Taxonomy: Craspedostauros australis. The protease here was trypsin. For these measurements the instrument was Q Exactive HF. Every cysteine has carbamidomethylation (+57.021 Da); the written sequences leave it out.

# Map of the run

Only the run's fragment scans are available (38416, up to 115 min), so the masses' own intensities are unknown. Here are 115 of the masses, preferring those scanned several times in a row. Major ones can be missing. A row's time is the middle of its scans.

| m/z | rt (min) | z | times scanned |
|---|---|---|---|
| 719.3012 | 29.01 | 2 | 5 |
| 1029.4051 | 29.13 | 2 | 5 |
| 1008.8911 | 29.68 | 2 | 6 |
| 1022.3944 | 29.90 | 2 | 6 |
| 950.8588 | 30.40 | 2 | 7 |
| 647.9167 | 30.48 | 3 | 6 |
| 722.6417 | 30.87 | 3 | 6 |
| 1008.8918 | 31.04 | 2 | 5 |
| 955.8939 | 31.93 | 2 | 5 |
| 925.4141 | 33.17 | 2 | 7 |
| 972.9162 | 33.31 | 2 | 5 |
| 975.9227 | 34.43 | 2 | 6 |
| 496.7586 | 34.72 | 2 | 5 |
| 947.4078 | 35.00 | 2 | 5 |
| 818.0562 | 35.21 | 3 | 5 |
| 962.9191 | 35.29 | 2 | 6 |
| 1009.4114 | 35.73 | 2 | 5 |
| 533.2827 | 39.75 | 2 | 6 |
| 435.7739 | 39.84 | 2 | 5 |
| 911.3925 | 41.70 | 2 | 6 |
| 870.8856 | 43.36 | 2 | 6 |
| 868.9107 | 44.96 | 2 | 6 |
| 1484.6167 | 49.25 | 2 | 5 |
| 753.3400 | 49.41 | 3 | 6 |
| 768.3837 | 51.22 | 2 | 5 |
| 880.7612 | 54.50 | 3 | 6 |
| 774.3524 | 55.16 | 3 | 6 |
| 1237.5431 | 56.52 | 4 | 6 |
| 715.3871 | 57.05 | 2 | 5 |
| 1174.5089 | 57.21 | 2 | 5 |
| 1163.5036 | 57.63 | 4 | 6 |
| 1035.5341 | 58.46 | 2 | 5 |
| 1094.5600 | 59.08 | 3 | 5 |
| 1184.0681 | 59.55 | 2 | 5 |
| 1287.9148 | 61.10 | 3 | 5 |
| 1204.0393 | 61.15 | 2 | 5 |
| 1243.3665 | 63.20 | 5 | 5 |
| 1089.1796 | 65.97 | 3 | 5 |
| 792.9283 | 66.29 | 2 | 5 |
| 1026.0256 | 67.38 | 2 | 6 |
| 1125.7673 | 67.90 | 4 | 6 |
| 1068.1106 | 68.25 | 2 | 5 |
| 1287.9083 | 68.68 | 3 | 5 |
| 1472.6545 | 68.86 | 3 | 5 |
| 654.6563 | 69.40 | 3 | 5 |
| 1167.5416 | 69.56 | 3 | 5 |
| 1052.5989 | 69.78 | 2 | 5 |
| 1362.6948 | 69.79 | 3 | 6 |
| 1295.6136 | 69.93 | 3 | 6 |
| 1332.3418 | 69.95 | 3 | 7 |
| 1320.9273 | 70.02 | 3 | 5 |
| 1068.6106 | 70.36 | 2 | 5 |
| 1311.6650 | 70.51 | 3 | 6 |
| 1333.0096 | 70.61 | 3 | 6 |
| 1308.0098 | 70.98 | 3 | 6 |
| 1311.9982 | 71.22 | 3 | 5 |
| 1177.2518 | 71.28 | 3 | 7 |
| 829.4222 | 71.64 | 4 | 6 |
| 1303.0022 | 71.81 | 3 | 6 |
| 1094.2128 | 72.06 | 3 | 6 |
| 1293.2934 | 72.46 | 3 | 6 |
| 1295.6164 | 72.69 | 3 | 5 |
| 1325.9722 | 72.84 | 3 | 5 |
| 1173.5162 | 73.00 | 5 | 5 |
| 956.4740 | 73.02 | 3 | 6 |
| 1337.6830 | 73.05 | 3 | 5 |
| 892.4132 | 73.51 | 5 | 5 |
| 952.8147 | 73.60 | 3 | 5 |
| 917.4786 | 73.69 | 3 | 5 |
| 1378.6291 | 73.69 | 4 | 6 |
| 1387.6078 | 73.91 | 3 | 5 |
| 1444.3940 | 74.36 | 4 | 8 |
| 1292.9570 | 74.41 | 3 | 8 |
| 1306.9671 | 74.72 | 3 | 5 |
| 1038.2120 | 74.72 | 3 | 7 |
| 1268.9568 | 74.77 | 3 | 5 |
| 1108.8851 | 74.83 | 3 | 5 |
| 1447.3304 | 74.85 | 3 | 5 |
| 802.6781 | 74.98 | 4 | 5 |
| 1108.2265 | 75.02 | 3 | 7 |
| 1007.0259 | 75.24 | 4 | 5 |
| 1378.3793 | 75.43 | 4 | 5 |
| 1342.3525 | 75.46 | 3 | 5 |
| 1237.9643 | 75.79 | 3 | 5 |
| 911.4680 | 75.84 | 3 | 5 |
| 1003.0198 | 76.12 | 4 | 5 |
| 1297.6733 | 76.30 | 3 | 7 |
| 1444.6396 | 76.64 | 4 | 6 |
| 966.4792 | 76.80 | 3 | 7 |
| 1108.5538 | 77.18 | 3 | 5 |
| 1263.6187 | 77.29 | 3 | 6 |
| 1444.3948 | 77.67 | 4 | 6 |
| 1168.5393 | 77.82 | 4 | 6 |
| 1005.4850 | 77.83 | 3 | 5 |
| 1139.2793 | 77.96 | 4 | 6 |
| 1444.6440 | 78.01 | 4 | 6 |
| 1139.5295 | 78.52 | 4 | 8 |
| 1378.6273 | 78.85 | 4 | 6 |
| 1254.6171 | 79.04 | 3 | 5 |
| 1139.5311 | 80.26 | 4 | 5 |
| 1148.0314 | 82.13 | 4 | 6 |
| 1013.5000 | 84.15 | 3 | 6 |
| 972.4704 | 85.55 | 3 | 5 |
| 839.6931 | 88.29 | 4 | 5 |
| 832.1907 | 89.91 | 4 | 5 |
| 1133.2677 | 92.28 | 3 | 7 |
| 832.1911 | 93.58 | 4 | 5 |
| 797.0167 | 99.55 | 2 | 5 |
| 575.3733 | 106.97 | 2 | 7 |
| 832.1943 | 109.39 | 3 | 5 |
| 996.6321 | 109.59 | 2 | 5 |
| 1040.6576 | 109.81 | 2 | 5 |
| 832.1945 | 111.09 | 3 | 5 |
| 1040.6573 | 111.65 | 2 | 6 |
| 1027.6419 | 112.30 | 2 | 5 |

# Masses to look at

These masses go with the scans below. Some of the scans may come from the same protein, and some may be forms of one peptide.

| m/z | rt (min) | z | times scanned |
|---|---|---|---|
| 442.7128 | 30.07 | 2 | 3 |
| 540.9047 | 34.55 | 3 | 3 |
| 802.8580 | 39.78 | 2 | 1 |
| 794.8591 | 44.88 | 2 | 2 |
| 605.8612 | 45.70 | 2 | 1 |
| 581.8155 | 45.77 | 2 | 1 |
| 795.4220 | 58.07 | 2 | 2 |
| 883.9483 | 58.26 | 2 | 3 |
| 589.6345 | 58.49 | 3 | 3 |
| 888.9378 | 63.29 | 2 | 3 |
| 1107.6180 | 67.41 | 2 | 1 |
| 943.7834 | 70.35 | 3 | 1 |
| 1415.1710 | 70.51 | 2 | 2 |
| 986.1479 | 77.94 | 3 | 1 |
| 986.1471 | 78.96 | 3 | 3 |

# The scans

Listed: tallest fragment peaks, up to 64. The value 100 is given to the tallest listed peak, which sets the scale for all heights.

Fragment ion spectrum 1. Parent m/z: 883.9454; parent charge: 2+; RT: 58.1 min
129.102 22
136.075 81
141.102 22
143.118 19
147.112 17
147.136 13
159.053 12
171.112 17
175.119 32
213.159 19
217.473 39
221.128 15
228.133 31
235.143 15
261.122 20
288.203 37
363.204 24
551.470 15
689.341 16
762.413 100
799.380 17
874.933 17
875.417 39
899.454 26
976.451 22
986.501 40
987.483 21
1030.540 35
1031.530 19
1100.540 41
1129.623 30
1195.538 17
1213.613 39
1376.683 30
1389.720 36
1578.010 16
Likeliest peptide: AVGYYLNSHPELFTR (99%)
Protein: Uncharacterized protein (CAUS1442_LOCUS6084, A0A7R9WU60)
What each peak is: 136.08 imm. Y, 143.12 a2, 171.11 b2, 175.12 y1, 228.13 b3, 762.41 y6, 874.93 p-H2O(2+), 875.42 p-NH3(2+), 899.45 y7, 986.50 y8, 1100.54 y9, 1213.61 y10, 1376.68 y11

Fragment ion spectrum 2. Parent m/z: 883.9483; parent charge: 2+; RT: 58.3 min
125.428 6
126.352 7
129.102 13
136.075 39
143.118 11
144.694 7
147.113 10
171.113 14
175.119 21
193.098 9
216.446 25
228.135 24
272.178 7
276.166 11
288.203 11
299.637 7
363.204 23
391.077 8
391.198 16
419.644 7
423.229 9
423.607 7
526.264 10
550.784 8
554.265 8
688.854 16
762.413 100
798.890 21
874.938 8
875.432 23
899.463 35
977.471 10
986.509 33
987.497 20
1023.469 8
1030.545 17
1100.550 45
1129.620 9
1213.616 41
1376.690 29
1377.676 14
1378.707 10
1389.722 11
Same precursor as scan 1 and at about the same time. Recurring here: that scan's b3, y1, y6, y7, y8, y9, y10 and y11.
Likeliest peptide: AVGYYLNSHPELFTR (99%)
Protein: Uncharacterized protein (CAUS1442_LOCUS6084, A0A7R9WU60)
What each peak is: 136.08 imm. Y, 143.12 a2, 171.11 b2, 175.12 y1, 228.14 b3, 276.17 y2, 363.20 a4, 391.20 b4, 423.23 y3, 526.26 a5, 550.78 y9(2+), 554.27 b5, 688.85 y11(2+), 762.41 y6, 798.89 y13(2+), 874.94 p-H2O(2+), 875.43 p-NH3(2+), 899.46 y7, 986.51 y8, 1100.55 y9, 1213.62 y10, 1376.69 y11

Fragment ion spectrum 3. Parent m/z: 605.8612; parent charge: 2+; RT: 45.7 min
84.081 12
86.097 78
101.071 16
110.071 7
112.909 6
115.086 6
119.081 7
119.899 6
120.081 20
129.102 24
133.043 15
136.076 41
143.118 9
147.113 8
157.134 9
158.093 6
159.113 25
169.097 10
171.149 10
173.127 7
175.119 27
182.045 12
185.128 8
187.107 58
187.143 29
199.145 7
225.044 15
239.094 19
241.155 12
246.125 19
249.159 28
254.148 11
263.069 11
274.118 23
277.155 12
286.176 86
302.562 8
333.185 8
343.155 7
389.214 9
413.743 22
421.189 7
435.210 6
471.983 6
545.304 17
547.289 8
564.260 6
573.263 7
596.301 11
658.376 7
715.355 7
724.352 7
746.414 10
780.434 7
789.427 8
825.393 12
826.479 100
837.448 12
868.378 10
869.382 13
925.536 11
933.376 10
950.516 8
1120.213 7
Likeliest peptide: SVVVPALGVAGNK (95%)
Protein: Uncharacterized protein (CAUS1442_LOCUS6994, A0A7R9ZM09)
What each peak is: 84.08 imm. K-NH3, 86.10 imm. L/I, 129.10 y1-H2O, 147.11 y1, 157.13 int(AL-CO), 159.11 a2, 169.10 b2-H2O, 171.15 int(VV-CO), 185.13 int(AL), 187.11 b2, 199.15 int(VV), 286.18 b3, 389.21 y4, 413.74 y9(2+), 545.30 y6, 826.48 y9, 925.54 y10

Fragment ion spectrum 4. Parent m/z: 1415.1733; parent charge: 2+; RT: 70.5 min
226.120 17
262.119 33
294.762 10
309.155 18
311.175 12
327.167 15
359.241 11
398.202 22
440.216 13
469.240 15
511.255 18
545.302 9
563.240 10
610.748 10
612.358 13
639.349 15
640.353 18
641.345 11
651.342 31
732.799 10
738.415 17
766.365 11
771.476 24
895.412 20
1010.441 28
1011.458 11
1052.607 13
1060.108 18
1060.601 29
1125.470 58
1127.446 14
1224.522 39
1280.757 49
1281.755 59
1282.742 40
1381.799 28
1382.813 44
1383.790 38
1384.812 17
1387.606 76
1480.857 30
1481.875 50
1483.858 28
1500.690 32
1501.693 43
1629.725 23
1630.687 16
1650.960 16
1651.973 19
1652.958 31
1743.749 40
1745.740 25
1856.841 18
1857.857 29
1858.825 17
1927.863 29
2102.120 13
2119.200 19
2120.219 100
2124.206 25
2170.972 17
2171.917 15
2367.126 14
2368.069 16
Likeliest peptide: FNLSPVNEALNELYVDDEDYEALR selected as M+1 (99%)
Protein: Uncharacterized protein (CAUS1442_LOCUS6084, A0A7R9WU60)
What each peak is: 262.12 b2, 359.24 y3, 398.20 int(SPVN), 440.22 int(PVNE), 640.35 b6-H2O, 651.34 y5, 766.37 y6, 895.41 y7, 1010.44 y8, 1125.47 y9, 1224.52 y10, 1387.61 y11, 1500.69 y12, 1501.69 y12+i, 1629.73 y13, 1743.75 y14, 1856.84 y15, 1857.86 y15+i, 1927.86 y16, 2170.97 y18, 2367.13 y20

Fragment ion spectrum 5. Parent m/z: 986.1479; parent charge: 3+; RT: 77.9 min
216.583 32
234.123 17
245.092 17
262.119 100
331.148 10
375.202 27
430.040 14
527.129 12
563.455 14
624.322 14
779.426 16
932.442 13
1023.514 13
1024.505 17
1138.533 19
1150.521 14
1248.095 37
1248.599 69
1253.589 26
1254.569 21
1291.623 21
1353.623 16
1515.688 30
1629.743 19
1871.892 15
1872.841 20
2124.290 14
Likeliest peptide: FNLSPVNEALNELYVDDEDYEALRK (90%)
Protein: Uncharacterized protein (CAUS1442_LOCUS6084, A0A7R9WU60)
What each peak is: 234.12 a2, 245.09 b2-NH3, 262.12 b2, 375.20 b3, 779.43 y6, 1023.51 y8, 1138.53 y9, 1248.10 y21(2+), 1248.60 y21(2+)+i, 1253.59 y10, 1291.62 y22(2+), 1515.69 y12, 1871.89 y15

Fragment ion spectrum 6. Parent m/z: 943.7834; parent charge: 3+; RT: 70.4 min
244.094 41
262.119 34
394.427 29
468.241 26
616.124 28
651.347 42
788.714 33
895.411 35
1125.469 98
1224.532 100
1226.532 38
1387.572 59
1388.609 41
Likeliest peptide: FNLSPVNEALNELYVDDEDYEALR selected as M+1 (60%)
Protein: Uncharacterized protein (CAUS1442_LOCUS6084, A0A7R9WU60), if the peptide is right
What each peak is: 244.09 int(NE), 262.12 b2, 651.35 y5, 895.41 y7, 1125.47 y9, 1224.53 y10

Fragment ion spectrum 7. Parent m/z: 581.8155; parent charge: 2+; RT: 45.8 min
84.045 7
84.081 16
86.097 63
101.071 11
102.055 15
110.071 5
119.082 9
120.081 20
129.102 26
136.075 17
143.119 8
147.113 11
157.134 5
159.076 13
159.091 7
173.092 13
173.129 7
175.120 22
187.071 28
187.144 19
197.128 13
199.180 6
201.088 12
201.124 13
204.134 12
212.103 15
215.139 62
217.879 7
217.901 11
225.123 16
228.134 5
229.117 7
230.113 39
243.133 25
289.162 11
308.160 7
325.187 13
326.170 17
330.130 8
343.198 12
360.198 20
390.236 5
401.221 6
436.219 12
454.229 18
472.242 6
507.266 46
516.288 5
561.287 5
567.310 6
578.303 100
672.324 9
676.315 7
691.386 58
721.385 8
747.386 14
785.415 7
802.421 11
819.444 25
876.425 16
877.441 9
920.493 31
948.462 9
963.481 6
Likeliest peptide: ELTQLAFANR (99%)
Protein: Uncharacterized protein (CAUS1442_LOCUS6994, A0A7R9ZM09)
What each peak is: 84.05 imm. E-H2O, 86.10 imm. L/I, 101.07 imm. Q, 102.06 a1, 120.08 imm. F, 175.12 y1, 212.10 int(TQ-H2O), 215.14 a2, 225.12 b2-H2O, 230.11 int(TQ), 243.13 b2, 289.16 y2, 325.19 int(LTQ-H2O), 326.17 b3-H2O, 343.20 int(LTQ), 360.20 y3, 454.23 b4-H2O, 472.24 b4, 507.27 y4, 567.31 b5-H2O, 578.30 y5, 691.39 y6, 785.42 b7-H2O, 802.42 y7-NH3, 819.44 y7, 920.49 y8

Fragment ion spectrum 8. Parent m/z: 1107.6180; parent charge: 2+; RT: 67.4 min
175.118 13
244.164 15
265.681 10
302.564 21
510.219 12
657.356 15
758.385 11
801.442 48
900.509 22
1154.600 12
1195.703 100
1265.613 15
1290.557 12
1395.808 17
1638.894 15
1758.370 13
Likeliest peptide: LDFTVQNSLPVVVPLSDTLR selected as M+1 (75%); or LDFTVQN[Deamidated]SLPVVVPLSDTLR (10%)
Protein: Uncharacterized protein (CAUS1442_LOCUS6994, A0A7R9ZM09)
What each peak is for the first candidate: 175.12 y1, 801.44 y7, 900.51 y8, 1195.70 y11, 1395.81 y13

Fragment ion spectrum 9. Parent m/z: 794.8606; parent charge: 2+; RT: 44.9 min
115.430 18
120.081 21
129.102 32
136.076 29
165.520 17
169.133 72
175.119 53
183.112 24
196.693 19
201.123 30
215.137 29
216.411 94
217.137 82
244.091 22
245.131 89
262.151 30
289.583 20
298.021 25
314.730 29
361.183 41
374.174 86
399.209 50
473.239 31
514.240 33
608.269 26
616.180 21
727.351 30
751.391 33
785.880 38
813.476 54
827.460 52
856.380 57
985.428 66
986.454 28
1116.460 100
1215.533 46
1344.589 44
Likeliest peptide: LMEVMEENVDHSR (99%)
Protein: Uncharacterized protein (CAUS1442_LOCUS6084, A0A7R9WU60)
What each peak is: 175.12 y1, 217.14 a2, 244.09 int(EN), 245.13 b2, 262.15 y2, 374.17 b3, 399.21 y3, 473.24 b4, 514.24 y4, 608.27 y10(2+), 727.35 y6, 856.38 y7, 985.43 y8, 1116.46 y9, 1215.53 y10, 1344.59 y11

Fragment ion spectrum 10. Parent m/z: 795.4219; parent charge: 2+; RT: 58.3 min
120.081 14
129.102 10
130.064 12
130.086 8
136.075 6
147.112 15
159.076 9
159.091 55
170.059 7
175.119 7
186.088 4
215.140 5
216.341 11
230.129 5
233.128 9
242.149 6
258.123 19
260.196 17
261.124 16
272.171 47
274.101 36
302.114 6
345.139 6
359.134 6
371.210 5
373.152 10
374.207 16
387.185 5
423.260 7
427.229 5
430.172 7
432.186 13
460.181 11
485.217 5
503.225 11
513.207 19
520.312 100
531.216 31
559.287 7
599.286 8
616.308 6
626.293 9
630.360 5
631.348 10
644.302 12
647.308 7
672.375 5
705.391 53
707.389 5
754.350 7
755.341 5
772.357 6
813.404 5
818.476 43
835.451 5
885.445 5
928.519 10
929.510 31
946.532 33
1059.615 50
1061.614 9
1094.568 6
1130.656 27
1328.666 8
Likeliest peptide: TGDWALQLGQPYLK (99%)
Protein: Uncharacterized protein (CAUS1442_LOCUS6084, A0A7R9WU60)
What each peak is: 129.10 y1-H2O, 130.09 y1-NH3, 136.08 imm. Y, 147.11 y1, 159.08 b2, 159.09 imm. W, 186.09 int(GQ), 230.13 int(WA-CO), 233.13 int(PY-CO), 242.15 int(LQ), 258.12 int(WA), 260.20 y2, 261.12 int(PY), 274.10 b3, 302.11 int(DW), 359.13 int(GDW), 371.21 int(WAL), 373.15 int(DWA), 374.21 int(PYL), 423.26 y3, 427.23 int(QLGQ), 430.17 int(GDWA), 432.19 a4, 460.18 b4, 503.23 a5, 513.21 b5-H2O, 520.31 y4, 531.22 b5, 616.31 a6, 626.29 b6-H2O, 631.35 y5-NH3, 644.30 b6, 705.39 y6, 754.35 b7-H2O, 755.34 b7-NH3, 772.36 b7, 818.48 y7, 885.45 b8, 929.51 y8-NH3, 946.53 y8, 1059.62 y9, 1130.66 y10

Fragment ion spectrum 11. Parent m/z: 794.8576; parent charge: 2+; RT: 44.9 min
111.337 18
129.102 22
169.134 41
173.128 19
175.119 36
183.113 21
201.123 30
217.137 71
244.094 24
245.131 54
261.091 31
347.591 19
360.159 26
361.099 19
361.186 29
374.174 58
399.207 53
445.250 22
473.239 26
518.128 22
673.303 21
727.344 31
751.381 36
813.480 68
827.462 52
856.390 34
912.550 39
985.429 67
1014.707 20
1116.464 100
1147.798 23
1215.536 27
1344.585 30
The same precursor as scan 9 and at about the same time. The peaks in common include scan 9's y1, y3, y6, y7, y8, y9, y10 and y11.
Likeliest peptide: LMEVMEENVDHSR (99%)
Protein: Uncharacterized protein (CAUS1442_LOCUS6084, A0A7R9WU60)
What each peak is: 175.12 y1, 217.14 a2, 245.13 b2, 261.09 int(ME), 360.16 int(MEV), 374.17 b3, 399.21 y3, 473.24 b4, 727.34 y6, 856.39 y7, 985.43 y8, 1116.46 y9, 1215.54 y10, 1344.59 y11

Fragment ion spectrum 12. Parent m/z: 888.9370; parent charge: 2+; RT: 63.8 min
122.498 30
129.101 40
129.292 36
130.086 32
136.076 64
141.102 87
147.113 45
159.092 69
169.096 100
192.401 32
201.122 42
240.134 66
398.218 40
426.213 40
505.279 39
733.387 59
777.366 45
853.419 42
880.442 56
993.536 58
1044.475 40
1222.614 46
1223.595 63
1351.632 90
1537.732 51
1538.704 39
Likeliest peptide: APAWENDLFLDCVVK (99%)
Protein: Uncharacterized protein (CAUS1442_LOCUS6084, A0A7R9WU60)
What each peak is: 129.10 y1-H2O, 130.09 y1-NH3, 141.10 a2, 147.11 y1, 159.09 imm. W, 169.10 b2, 240.13 b3, 398.22 a4, 426.21 b4, 505.28 y4, 733.39 y6, 853.42 y14(2+), 993.54 y8, 1044.48 b9, 1222.61 y10, 1351.63 y11, 1537.73 y12

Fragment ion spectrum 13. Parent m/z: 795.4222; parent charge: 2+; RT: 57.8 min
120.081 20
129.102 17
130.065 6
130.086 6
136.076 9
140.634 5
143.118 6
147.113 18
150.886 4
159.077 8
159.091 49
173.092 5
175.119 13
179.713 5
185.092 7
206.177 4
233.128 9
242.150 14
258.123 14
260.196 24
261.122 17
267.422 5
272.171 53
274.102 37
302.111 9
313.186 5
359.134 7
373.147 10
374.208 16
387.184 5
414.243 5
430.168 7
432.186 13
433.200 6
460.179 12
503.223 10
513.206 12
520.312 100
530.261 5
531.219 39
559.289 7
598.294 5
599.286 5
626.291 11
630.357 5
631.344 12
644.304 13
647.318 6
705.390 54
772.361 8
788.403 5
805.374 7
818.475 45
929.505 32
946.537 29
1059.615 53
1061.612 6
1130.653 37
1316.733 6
Same precursor as scan 10. Shared peaks include that scan's y1, y2, y4, y6, y7, y8, y9 and y10.
Likeliest peptide: TGDWALQLGQPYLK (99%)
Protein: Uncharacterized protein (CAUS1442_LOCUS6084, A0A7R9WU60)
What each peak is: 129.10 y1-H2O, 130.09 y1-NH3, 136.08 imm. Y, 147.11 y1, 159.08 b2, 159.09 imm. W, 233.13 int(PY-CO), 242.15 int(LQ), 258.12 int(WA), 260.20 y2, 261.12 int(PY), 274.10 b3, 302.11 int(DW), 313.19 int(ALQ), 359.13 int(GDW), 373.15 int(DWA), 374.21 int(PYL), 430.17 int(GDWA), 432.19 a4, 460.18 b4, 503.22 a5, 513.21 b5-H2O, 520.31 y4, 531.22 b5, 626.29 b6-H2O, 631.34 y5-NH3, 644.30 b6, 705.39 y6, 772.36 b7, 818.48 y7, 929.51 y8-NH3, 946.54 y8, 1059.62 y9, 1130.65 y10, 1316.73 y11

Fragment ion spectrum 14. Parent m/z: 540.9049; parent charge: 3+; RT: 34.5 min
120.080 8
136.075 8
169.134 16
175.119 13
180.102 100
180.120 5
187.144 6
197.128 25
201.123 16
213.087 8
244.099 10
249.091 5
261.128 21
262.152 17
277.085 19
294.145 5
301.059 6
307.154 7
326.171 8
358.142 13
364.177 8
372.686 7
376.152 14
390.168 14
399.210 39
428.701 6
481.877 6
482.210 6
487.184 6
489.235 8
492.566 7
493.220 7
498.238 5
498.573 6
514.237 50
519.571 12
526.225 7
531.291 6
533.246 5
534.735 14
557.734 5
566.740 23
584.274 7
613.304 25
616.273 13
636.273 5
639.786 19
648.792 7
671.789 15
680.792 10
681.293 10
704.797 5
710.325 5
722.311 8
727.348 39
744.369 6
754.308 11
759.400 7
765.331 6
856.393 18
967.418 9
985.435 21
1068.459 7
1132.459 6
Compared with scan 9, this peptide measures about 31.99 Da heavier. The peaks in common include scan 9's y1, y2, y3, y4, y6, y7 and y8.
Likeliest peptide: LM[Oxidation]EVM[Oxidation]EENVDHSR (99%)
Protein: Uncharacterized protein (CAUS1442_LOCUS6084, A0A7R9WU60)
What each peak is: 175.12 y1, 197.13 b2-CH4SO, 249.09 int(M[Oxidation]E-CO), 261.13 b2, 262.15 y2, 277.09 int(M[Oxidation]E), 307.15 y5(2+), 326.17 b3-CH4SO, 358.14 int(M[Oxidation]EV-H2O), 364.18 y6(2+), 376.15 int(M[Oxidation]EV), 390.17 b3, 399.21 y3, 428.70 y7(2+), 489.24 b4, 493.22 y8(2+), 514.24 y4, 519.57 p-CH4SO(3+), 534.74 y9-CH4SO(2+), 557.73 y9-H2O(2+), 566.74 y9(2+), 584.27 y10-CH4SO(2+), 613.30 y5, 616.27 y10(2+), 636.27 b5, 648.79 y11-CH4SO(2+), 671.79 y11-H2O(2+), 680.79 y11(2+), 681.29 y11(2+)+i, 710.33 y6-NH3, 722.31 y12-CH4SO(2+), 727.35 y6, 754.31 y12(2+), 856.39 y7, 967.42 y8-H2O, 985.44 y8, 1132.46 y9

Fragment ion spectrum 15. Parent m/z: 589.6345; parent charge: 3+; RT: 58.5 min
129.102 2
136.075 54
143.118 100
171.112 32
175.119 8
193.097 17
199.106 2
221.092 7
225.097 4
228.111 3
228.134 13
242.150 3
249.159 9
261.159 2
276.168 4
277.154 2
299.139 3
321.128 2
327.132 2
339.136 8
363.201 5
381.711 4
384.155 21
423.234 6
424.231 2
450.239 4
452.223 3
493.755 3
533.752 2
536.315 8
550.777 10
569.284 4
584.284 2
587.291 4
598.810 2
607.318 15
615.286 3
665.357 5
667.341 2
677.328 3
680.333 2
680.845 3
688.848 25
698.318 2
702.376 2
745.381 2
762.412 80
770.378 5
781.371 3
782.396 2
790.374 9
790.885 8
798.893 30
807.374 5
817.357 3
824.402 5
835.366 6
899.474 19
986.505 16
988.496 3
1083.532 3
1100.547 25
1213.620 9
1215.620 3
The same neutral mass as scan 2, in a different charge state and at about the same time. Recurring here: that scan's y6, y7, y8, y9, y9(2+), y10, y11(2+) and y13(2+).
Likeliest peptide: AVGYYLNSHPELFTR (99%)
Protein: Uncharacterized protein (CAUS1442_LOCUS6084, A0A7R9WU60)
What each peak is: 136.08 imm. Y, 143.12 a2, 171.11 b2, 175.12 y1, 193.10 int(GY-CO), 221.09 int(GY), 225.10 int(SH), 228.13 b3, 249.16 int(YL-CO), 261.16 int(LF), 276.17 y2, 277.15 int(YL), 299.14 int(YY-CO), 327.13 int(YY), 381.71 y6(2+), 384.16 int(GYY), 423.23 y3, 450.24 y7(2+), 452.22 int(LNSH), 493.76 y8(2+), 536.32 y4, 550.78 y9(2+), 598.81 y10-NH3(2+), 607.32 y10(2+), 665.36 y5, 667.34 b6, 680.33 y11-NH3(2+), 688.85 y11(2+), 745.38 y6-NH3, 762.41 y6, 770.38 y12(2+), 790.37 y13-NH3(2+), 798.89 y13(2+), 899.47 y7, 986.51 y8, 1100.55 y9, 1213.62 y10

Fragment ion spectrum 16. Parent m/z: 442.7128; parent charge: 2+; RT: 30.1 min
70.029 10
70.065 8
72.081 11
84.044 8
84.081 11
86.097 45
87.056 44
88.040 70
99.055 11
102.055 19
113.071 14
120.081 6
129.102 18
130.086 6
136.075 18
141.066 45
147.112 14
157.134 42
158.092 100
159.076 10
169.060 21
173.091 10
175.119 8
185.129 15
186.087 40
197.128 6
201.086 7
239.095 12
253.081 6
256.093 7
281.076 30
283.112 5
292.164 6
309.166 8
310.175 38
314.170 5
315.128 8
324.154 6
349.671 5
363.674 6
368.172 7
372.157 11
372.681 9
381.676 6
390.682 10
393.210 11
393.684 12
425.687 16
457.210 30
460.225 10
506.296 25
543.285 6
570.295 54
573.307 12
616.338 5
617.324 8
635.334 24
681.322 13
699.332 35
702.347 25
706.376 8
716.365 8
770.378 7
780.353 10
Likeliest peptide: NAELM[Oxidation]YK (99%)
Protein: Uncharacterized protein (CAUS1442_LOCUS6084, A0A7R9WU60)
What each peak is: 84.04 imm. E-H2O, 84.08 imm. K-NH3, 86.10 imm. L/I, 87.06 a1, 102.06 imm. E, 129.10 y1-H2O, 130.09 y1-NH3, 136.08 imm. Y, 147.11 y1, 158.09 a2, 169.06 b2-NH3, 173.09 int(AE-CO), 186.09 b2, 201.09 int(AE), 292.16 y2-H2O, 310.18 y2, 314.17 int(AEL), 315.13 b3, 393.21 y3-CH4SO, 457.21 y3, 506.30 y4-CH4SO, 570.30 y4, 635.33 y5-CH4SO, 681.32 y5-H2O, 699.33 y5, 706.38 y6-CH4SO, 770.38 y6

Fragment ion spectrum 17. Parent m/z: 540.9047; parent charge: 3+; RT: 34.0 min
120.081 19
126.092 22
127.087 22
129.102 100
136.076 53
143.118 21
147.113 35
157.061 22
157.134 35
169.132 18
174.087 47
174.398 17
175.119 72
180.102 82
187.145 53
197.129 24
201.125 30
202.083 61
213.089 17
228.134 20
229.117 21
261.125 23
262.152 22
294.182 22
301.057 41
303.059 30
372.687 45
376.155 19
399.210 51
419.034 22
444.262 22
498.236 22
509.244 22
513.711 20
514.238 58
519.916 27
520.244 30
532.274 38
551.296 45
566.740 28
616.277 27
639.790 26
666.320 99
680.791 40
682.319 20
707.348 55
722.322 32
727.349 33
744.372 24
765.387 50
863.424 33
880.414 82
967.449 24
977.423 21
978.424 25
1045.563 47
Same precursor as scan 14. The peaks in common include scan 14's y1, y2, y3, y4, y6, y9(2+), y10(2+) and y11(2+).
Likeliest peptide: LM[Oxidation]EVM[Oxidation]EENVDHSR (99%)
Protein: Uncharacterized protein (CAUS1442_LOCUS6084, A0A7R9WU60)
What each peak is: 175.12 y1, 197.13 b2-CH4SO, 261.13 b2, 262.15 y2, 399.21 y3, 514.24 y4, 566.74 y9(2+), 616.28 y10(2+), 680.79 y11(2+), 727.35 y6

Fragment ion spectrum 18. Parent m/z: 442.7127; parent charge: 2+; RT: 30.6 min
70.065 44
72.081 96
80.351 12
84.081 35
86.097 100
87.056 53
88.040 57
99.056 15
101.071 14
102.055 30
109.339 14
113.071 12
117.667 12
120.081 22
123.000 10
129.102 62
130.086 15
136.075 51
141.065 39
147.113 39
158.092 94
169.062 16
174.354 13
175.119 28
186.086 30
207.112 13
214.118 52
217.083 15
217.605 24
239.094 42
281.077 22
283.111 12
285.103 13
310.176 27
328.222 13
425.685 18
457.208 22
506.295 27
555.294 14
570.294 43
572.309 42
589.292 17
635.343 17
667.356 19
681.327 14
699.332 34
The same precursor as scan 16. The peaks in common include scan 16's b2, y1, y2, y3, y4 and y5.
Likeliest peptide: NAELM[Oxidation]YK (99%)
Protein: Uncharacterized protein (CAUS1442_LOCUS6084, A0A7R9WU60)
What each peak is: 84.08 imm. K-NH3, 86.10 imm. L/I, 87.06 a1, 102.06 imm. E, 129.10 y1-H2O, 130.09 y1-NH3, 136.08 imm. Y, 147.11 y1, 158.09 a2, 169.06 b2-NH3, 186.09 b2, 310.18 y2, 457.21 y3, 506.30 y4-CH4SO, 570.29 y4, 681.33 y5-H2O, 699.33 y5

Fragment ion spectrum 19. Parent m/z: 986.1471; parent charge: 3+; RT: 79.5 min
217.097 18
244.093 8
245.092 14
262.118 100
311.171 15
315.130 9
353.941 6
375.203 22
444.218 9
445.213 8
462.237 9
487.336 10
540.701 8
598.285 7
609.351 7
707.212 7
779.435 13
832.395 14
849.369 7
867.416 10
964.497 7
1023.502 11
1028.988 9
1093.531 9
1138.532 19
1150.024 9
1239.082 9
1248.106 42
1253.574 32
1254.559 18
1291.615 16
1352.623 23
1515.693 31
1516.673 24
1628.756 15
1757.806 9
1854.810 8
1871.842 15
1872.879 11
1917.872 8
The same precursor as scan 5, but 2 min later. Shared peaks include that scan's b3, y6, y8, y9, y10, y12, y21(2+) and y22(2+).
Likeliest peptide: FNLSPVNEALNELYVDDEDYEALRK (99%)
Protein: Uncharacterized protein (CAUS1442_LOCUS6084, A0A7R9WU60)
What each peak is: 244.09 int(NE), 245.09 b2-NH3, 262.12 b2, 311.17 int(PVN), 315.13 int(NEA), 375.20 b3, 444.22 b4-H2O, 445.21 b4-NH3, 462.24 b4, 487.34 y4, 779.44 y6, 1023.50 y8, 1138.53 y9, 1150.02 y19(2+), 1239.08 y21-H2O(2+), 1248.11 y21(2+), 1253.57 y10, 1291.62 y22(2+), 1352.62 y11, 1515.69 y12, 1628.76 y13, 1757.81 y14, 1854.81 y15-NH3, 1871.84 y15

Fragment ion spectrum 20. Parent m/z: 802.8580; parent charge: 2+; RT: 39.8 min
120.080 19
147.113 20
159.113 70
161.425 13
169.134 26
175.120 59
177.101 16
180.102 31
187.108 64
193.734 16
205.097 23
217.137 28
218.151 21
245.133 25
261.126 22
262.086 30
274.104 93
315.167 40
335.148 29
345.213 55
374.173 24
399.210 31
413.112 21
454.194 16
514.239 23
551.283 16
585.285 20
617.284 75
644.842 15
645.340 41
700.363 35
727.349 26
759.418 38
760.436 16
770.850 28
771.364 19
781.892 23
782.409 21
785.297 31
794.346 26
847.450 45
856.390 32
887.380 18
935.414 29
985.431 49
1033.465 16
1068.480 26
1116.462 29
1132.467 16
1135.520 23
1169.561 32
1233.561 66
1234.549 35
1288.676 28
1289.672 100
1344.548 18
Relative to scan 17, this peptide measures about 15.99 Da lighter. Recurring here: scan 17's y1, y3, y4 and y6. Shifted by that mass: scan 17's b2 to 245.13.
Likeliest peptide: LMEVM[Oxidation]EENVDHSR (99%)
Protein: Uncharacterized protein (CAUS1442_LOCUS6084, A0A7R9WU60)
What each peak is: 175.12 y1, 217.14 a2, 245.13 b2, 374.17 b3, 399.21 y3, 514.24 y4, 727.35 y6, 794.35 p-NH3(2+), 856.39 y7, 985.43 y8, 1132.47 y9

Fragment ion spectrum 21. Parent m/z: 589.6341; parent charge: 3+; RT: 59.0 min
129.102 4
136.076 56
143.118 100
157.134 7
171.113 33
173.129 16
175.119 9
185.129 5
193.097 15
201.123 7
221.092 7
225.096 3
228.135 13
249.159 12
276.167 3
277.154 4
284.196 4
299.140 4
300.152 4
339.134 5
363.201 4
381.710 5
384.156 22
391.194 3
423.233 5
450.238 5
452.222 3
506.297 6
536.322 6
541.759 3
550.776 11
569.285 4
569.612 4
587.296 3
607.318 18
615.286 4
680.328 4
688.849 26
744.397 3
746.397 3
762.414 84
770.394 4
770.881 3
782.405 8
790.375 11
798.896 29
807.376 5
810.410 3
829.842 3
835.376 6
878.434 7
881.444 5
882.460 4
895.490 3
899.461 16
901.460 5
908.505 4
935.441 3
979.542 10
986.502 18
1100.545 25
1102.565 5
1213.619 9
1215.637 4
Same precursor as scan 15. The peaks in common include that scan's y8, y9, y9(2+), y10, y10(2+), y11(2+), y12(2+) and y13(2+).
Likeliest peptide: AVGYYLNSHPELFTR (99%)
Protein: Uncharacterized protein (CAUS1442_LOCUS6084, A0A7R9WU60)
What each peak is: 136.08 imm. Y, 143.12 a2, 171.11 b2, 175.12 y1, 193.10 int(GY-CO), 221.09 int(GY), 225.10 int(SH), 228.14 b3, 249.16 int(YL-CO), 276.17 y2, 277.15 int(YL), 363.20 a4, 381.71 y6(2+), 384.16 int(GYY), 391.19 b4, 423.23 y3, 450.24 y7(2+), 452.22 int(LNSH), 536.32 y4, 550.78 y9(2+), 607.32 y10(2+), 680.33 y11-NH3(2+), 688.85 y11(2+), 744.40 y6-H2O, 762.41 y6, 770.39 y12(2+), 790.38 y13-NH3(2+), 798.90 y13(2+), 899.46 y7, 986.50 y8, 1100.55 y9, 1213.62 y10

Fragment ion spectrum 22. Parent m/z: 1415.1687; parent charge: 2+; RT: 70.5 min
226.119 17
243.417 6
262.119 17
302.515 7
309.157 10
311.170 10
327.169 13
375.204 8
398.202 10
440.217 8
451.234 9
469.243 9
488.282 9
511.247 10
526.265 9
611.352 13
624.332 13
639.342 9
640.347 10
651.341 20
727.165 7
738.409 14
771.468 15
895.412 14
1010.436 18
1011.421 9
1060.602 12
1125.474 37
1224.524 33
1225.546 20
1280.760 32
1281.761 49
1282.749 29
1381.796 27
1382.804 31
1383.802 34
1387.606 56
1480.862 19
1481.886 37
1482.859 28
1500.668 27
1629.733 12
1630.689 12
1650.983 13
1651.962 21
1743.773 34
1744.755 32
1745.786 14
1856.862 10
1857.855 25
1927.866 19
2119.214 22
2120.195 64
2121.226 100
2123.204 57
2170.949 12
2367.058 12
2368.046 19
Likeliest peptide: FNLSPVNEALNELYVDDEDYEALR selected as M+1 (95%)
Protein: Uncharacterized protein (CAUS1442_LOCUS6084, A0A7R9WU60)
What each peak is: 262.12 b2, 311.17 int(PVN), 375.20 b3, 398.20 int(SPVN), 488.28 y4, 511.25 int(PVNEA), 624.33 int(PVNEAL), 640.35 b6-H2O, 651.34 y5, 895.41 y7, 1010.44 y8, 1125.47 y9, 1224.52 y10, 1387.61 y11, 1500.67 y12, 1629.73 y13, 1743.77 y14, 1856.86 y15, 1857.86 y15+i, 1927.87 y16, 2170.95 y18, 2367.06 y20, 2368.05 y20+i

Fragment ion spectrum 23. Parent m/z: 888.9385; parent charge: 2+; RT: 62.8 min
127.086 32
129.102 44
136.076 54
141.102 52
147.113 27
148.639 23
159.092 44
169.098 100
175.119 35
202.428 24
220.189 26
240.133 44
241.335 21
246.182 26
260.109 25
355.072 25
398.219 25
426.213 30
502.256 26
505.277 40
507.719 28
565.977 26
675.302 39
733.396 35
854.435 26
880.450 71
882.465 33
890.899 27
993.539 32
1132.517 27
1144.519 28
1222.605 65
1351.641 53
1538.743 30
The same precursor as scan 12. Shared peaks include that scan's b3, b4, y1, y4, y6, y8, y10 and y11.
Likeliest peptide: APAWENDLFLDCVVK (99%)
Protein: Uncharacterized protein (CAUS1442_LOCUS6084, A0A7R9WU60)
What each peak is: 129.10 y1-H2O, 141.10 a2, 147.11 y1, 159.09 imm. W, 169.10 b2, 240.13 b3, 246.18 y2, 398.22 a4, 426.21 b4, 505.28 y4, 733.40 y6, 880.45 y7, 993.54 y8, 1222.61 y10, 1351.64 y11

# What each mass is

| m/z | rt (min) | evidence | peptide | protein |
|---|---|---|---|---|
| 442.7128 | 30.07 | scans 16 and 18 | NAELM[Oxidation]YK | Uncharacterized protein (A0A7R9WU60) |
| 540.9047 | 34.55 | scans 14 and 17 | LM[Oxidation]EVM[Oxidation]EENVDHSR | Uncharacterized protein (A0A7R9WU60) |
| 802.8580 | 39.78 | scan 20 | LMEVM[Oxidation]EENVDHSR | Uncharacterized protein (A0A7R9WU60) |
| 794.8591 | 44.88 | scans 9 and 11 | LMEVMEENVDHSR | Uncharacterized protein (A0A7R9WU60) |
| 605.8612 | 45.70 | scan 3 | SVVVPALGVAGNK | Uncharacterized protein (A0A7R9ZM09) |
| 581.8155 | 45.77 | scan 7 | ELTQLAFANR | Uncharacterized protein (A0A7R9ZM09) |
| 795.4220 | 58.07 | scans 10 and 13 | TGDWALQLGQPYLK | Uncharacterized protein (A0A7R9WU60) |
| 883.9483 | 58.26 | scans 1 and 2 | AVGYYLNSHPELFTR | Uncharacterized protein (A0A7R9WU60) |
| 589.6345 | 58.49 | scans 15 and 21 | AVGYYLNSHPELFTR | Uncharacterized protein (A0A7R9WU60) |
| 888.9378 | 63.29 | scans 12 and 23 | APAWENDLFLDCVVK | Uncharacterized protein (A0A7R9WU60) |
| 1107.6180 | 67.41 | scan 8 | LDFTVQNSLPVVVPLSDTLR selected as M+1 (uncertain) | Uncharacterized protein (A0A7R9ZM09) |
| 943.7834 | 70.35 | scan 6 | FNLSPVNEALNELYVDDEDYEALR selected as M+1 (uncertain) | Uncharacterized protein (A0A7R9WU60), if the peptide is right |
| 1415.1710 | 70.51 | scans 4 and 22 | FNLSPVNEALNELYVDDEDYEALR selected as M+1 | Uncharacterized protein (A0A7R9WU60) |
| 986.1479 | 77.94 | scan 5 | FNLSPVNEALNELYVDDEDYEALRK | Uncharacterized protein (A0A7R9WU60) |
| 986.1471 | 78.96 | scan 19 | FNLSPVNEALNELYVDDEDYEALRK | Uncharacterized protein (A0A7R9WU60) |

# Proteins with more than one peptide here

- Scans 1, 2, 4, 5, 9, 10, 11, 12, 13, 14, 15, 16, 17, 18, 19, 20, 21, 22 and 23: 7 peptides of Uncharacterized protein (CAUS1442_LOCUS6084, A0A7R9WU60). These scans cover residues 2-16, 19-53, 61-74 and 79-103 of its 278 residues. Scan 6 may belong here too.
- Scans 3, 7 and 8: 3 peptides of Uncharacterized protein (CAUS1442_LOCUS6994, A0A7R9ZM09). These scans cover residues 19-28, 72-84 and 104-123 of its 287 residues.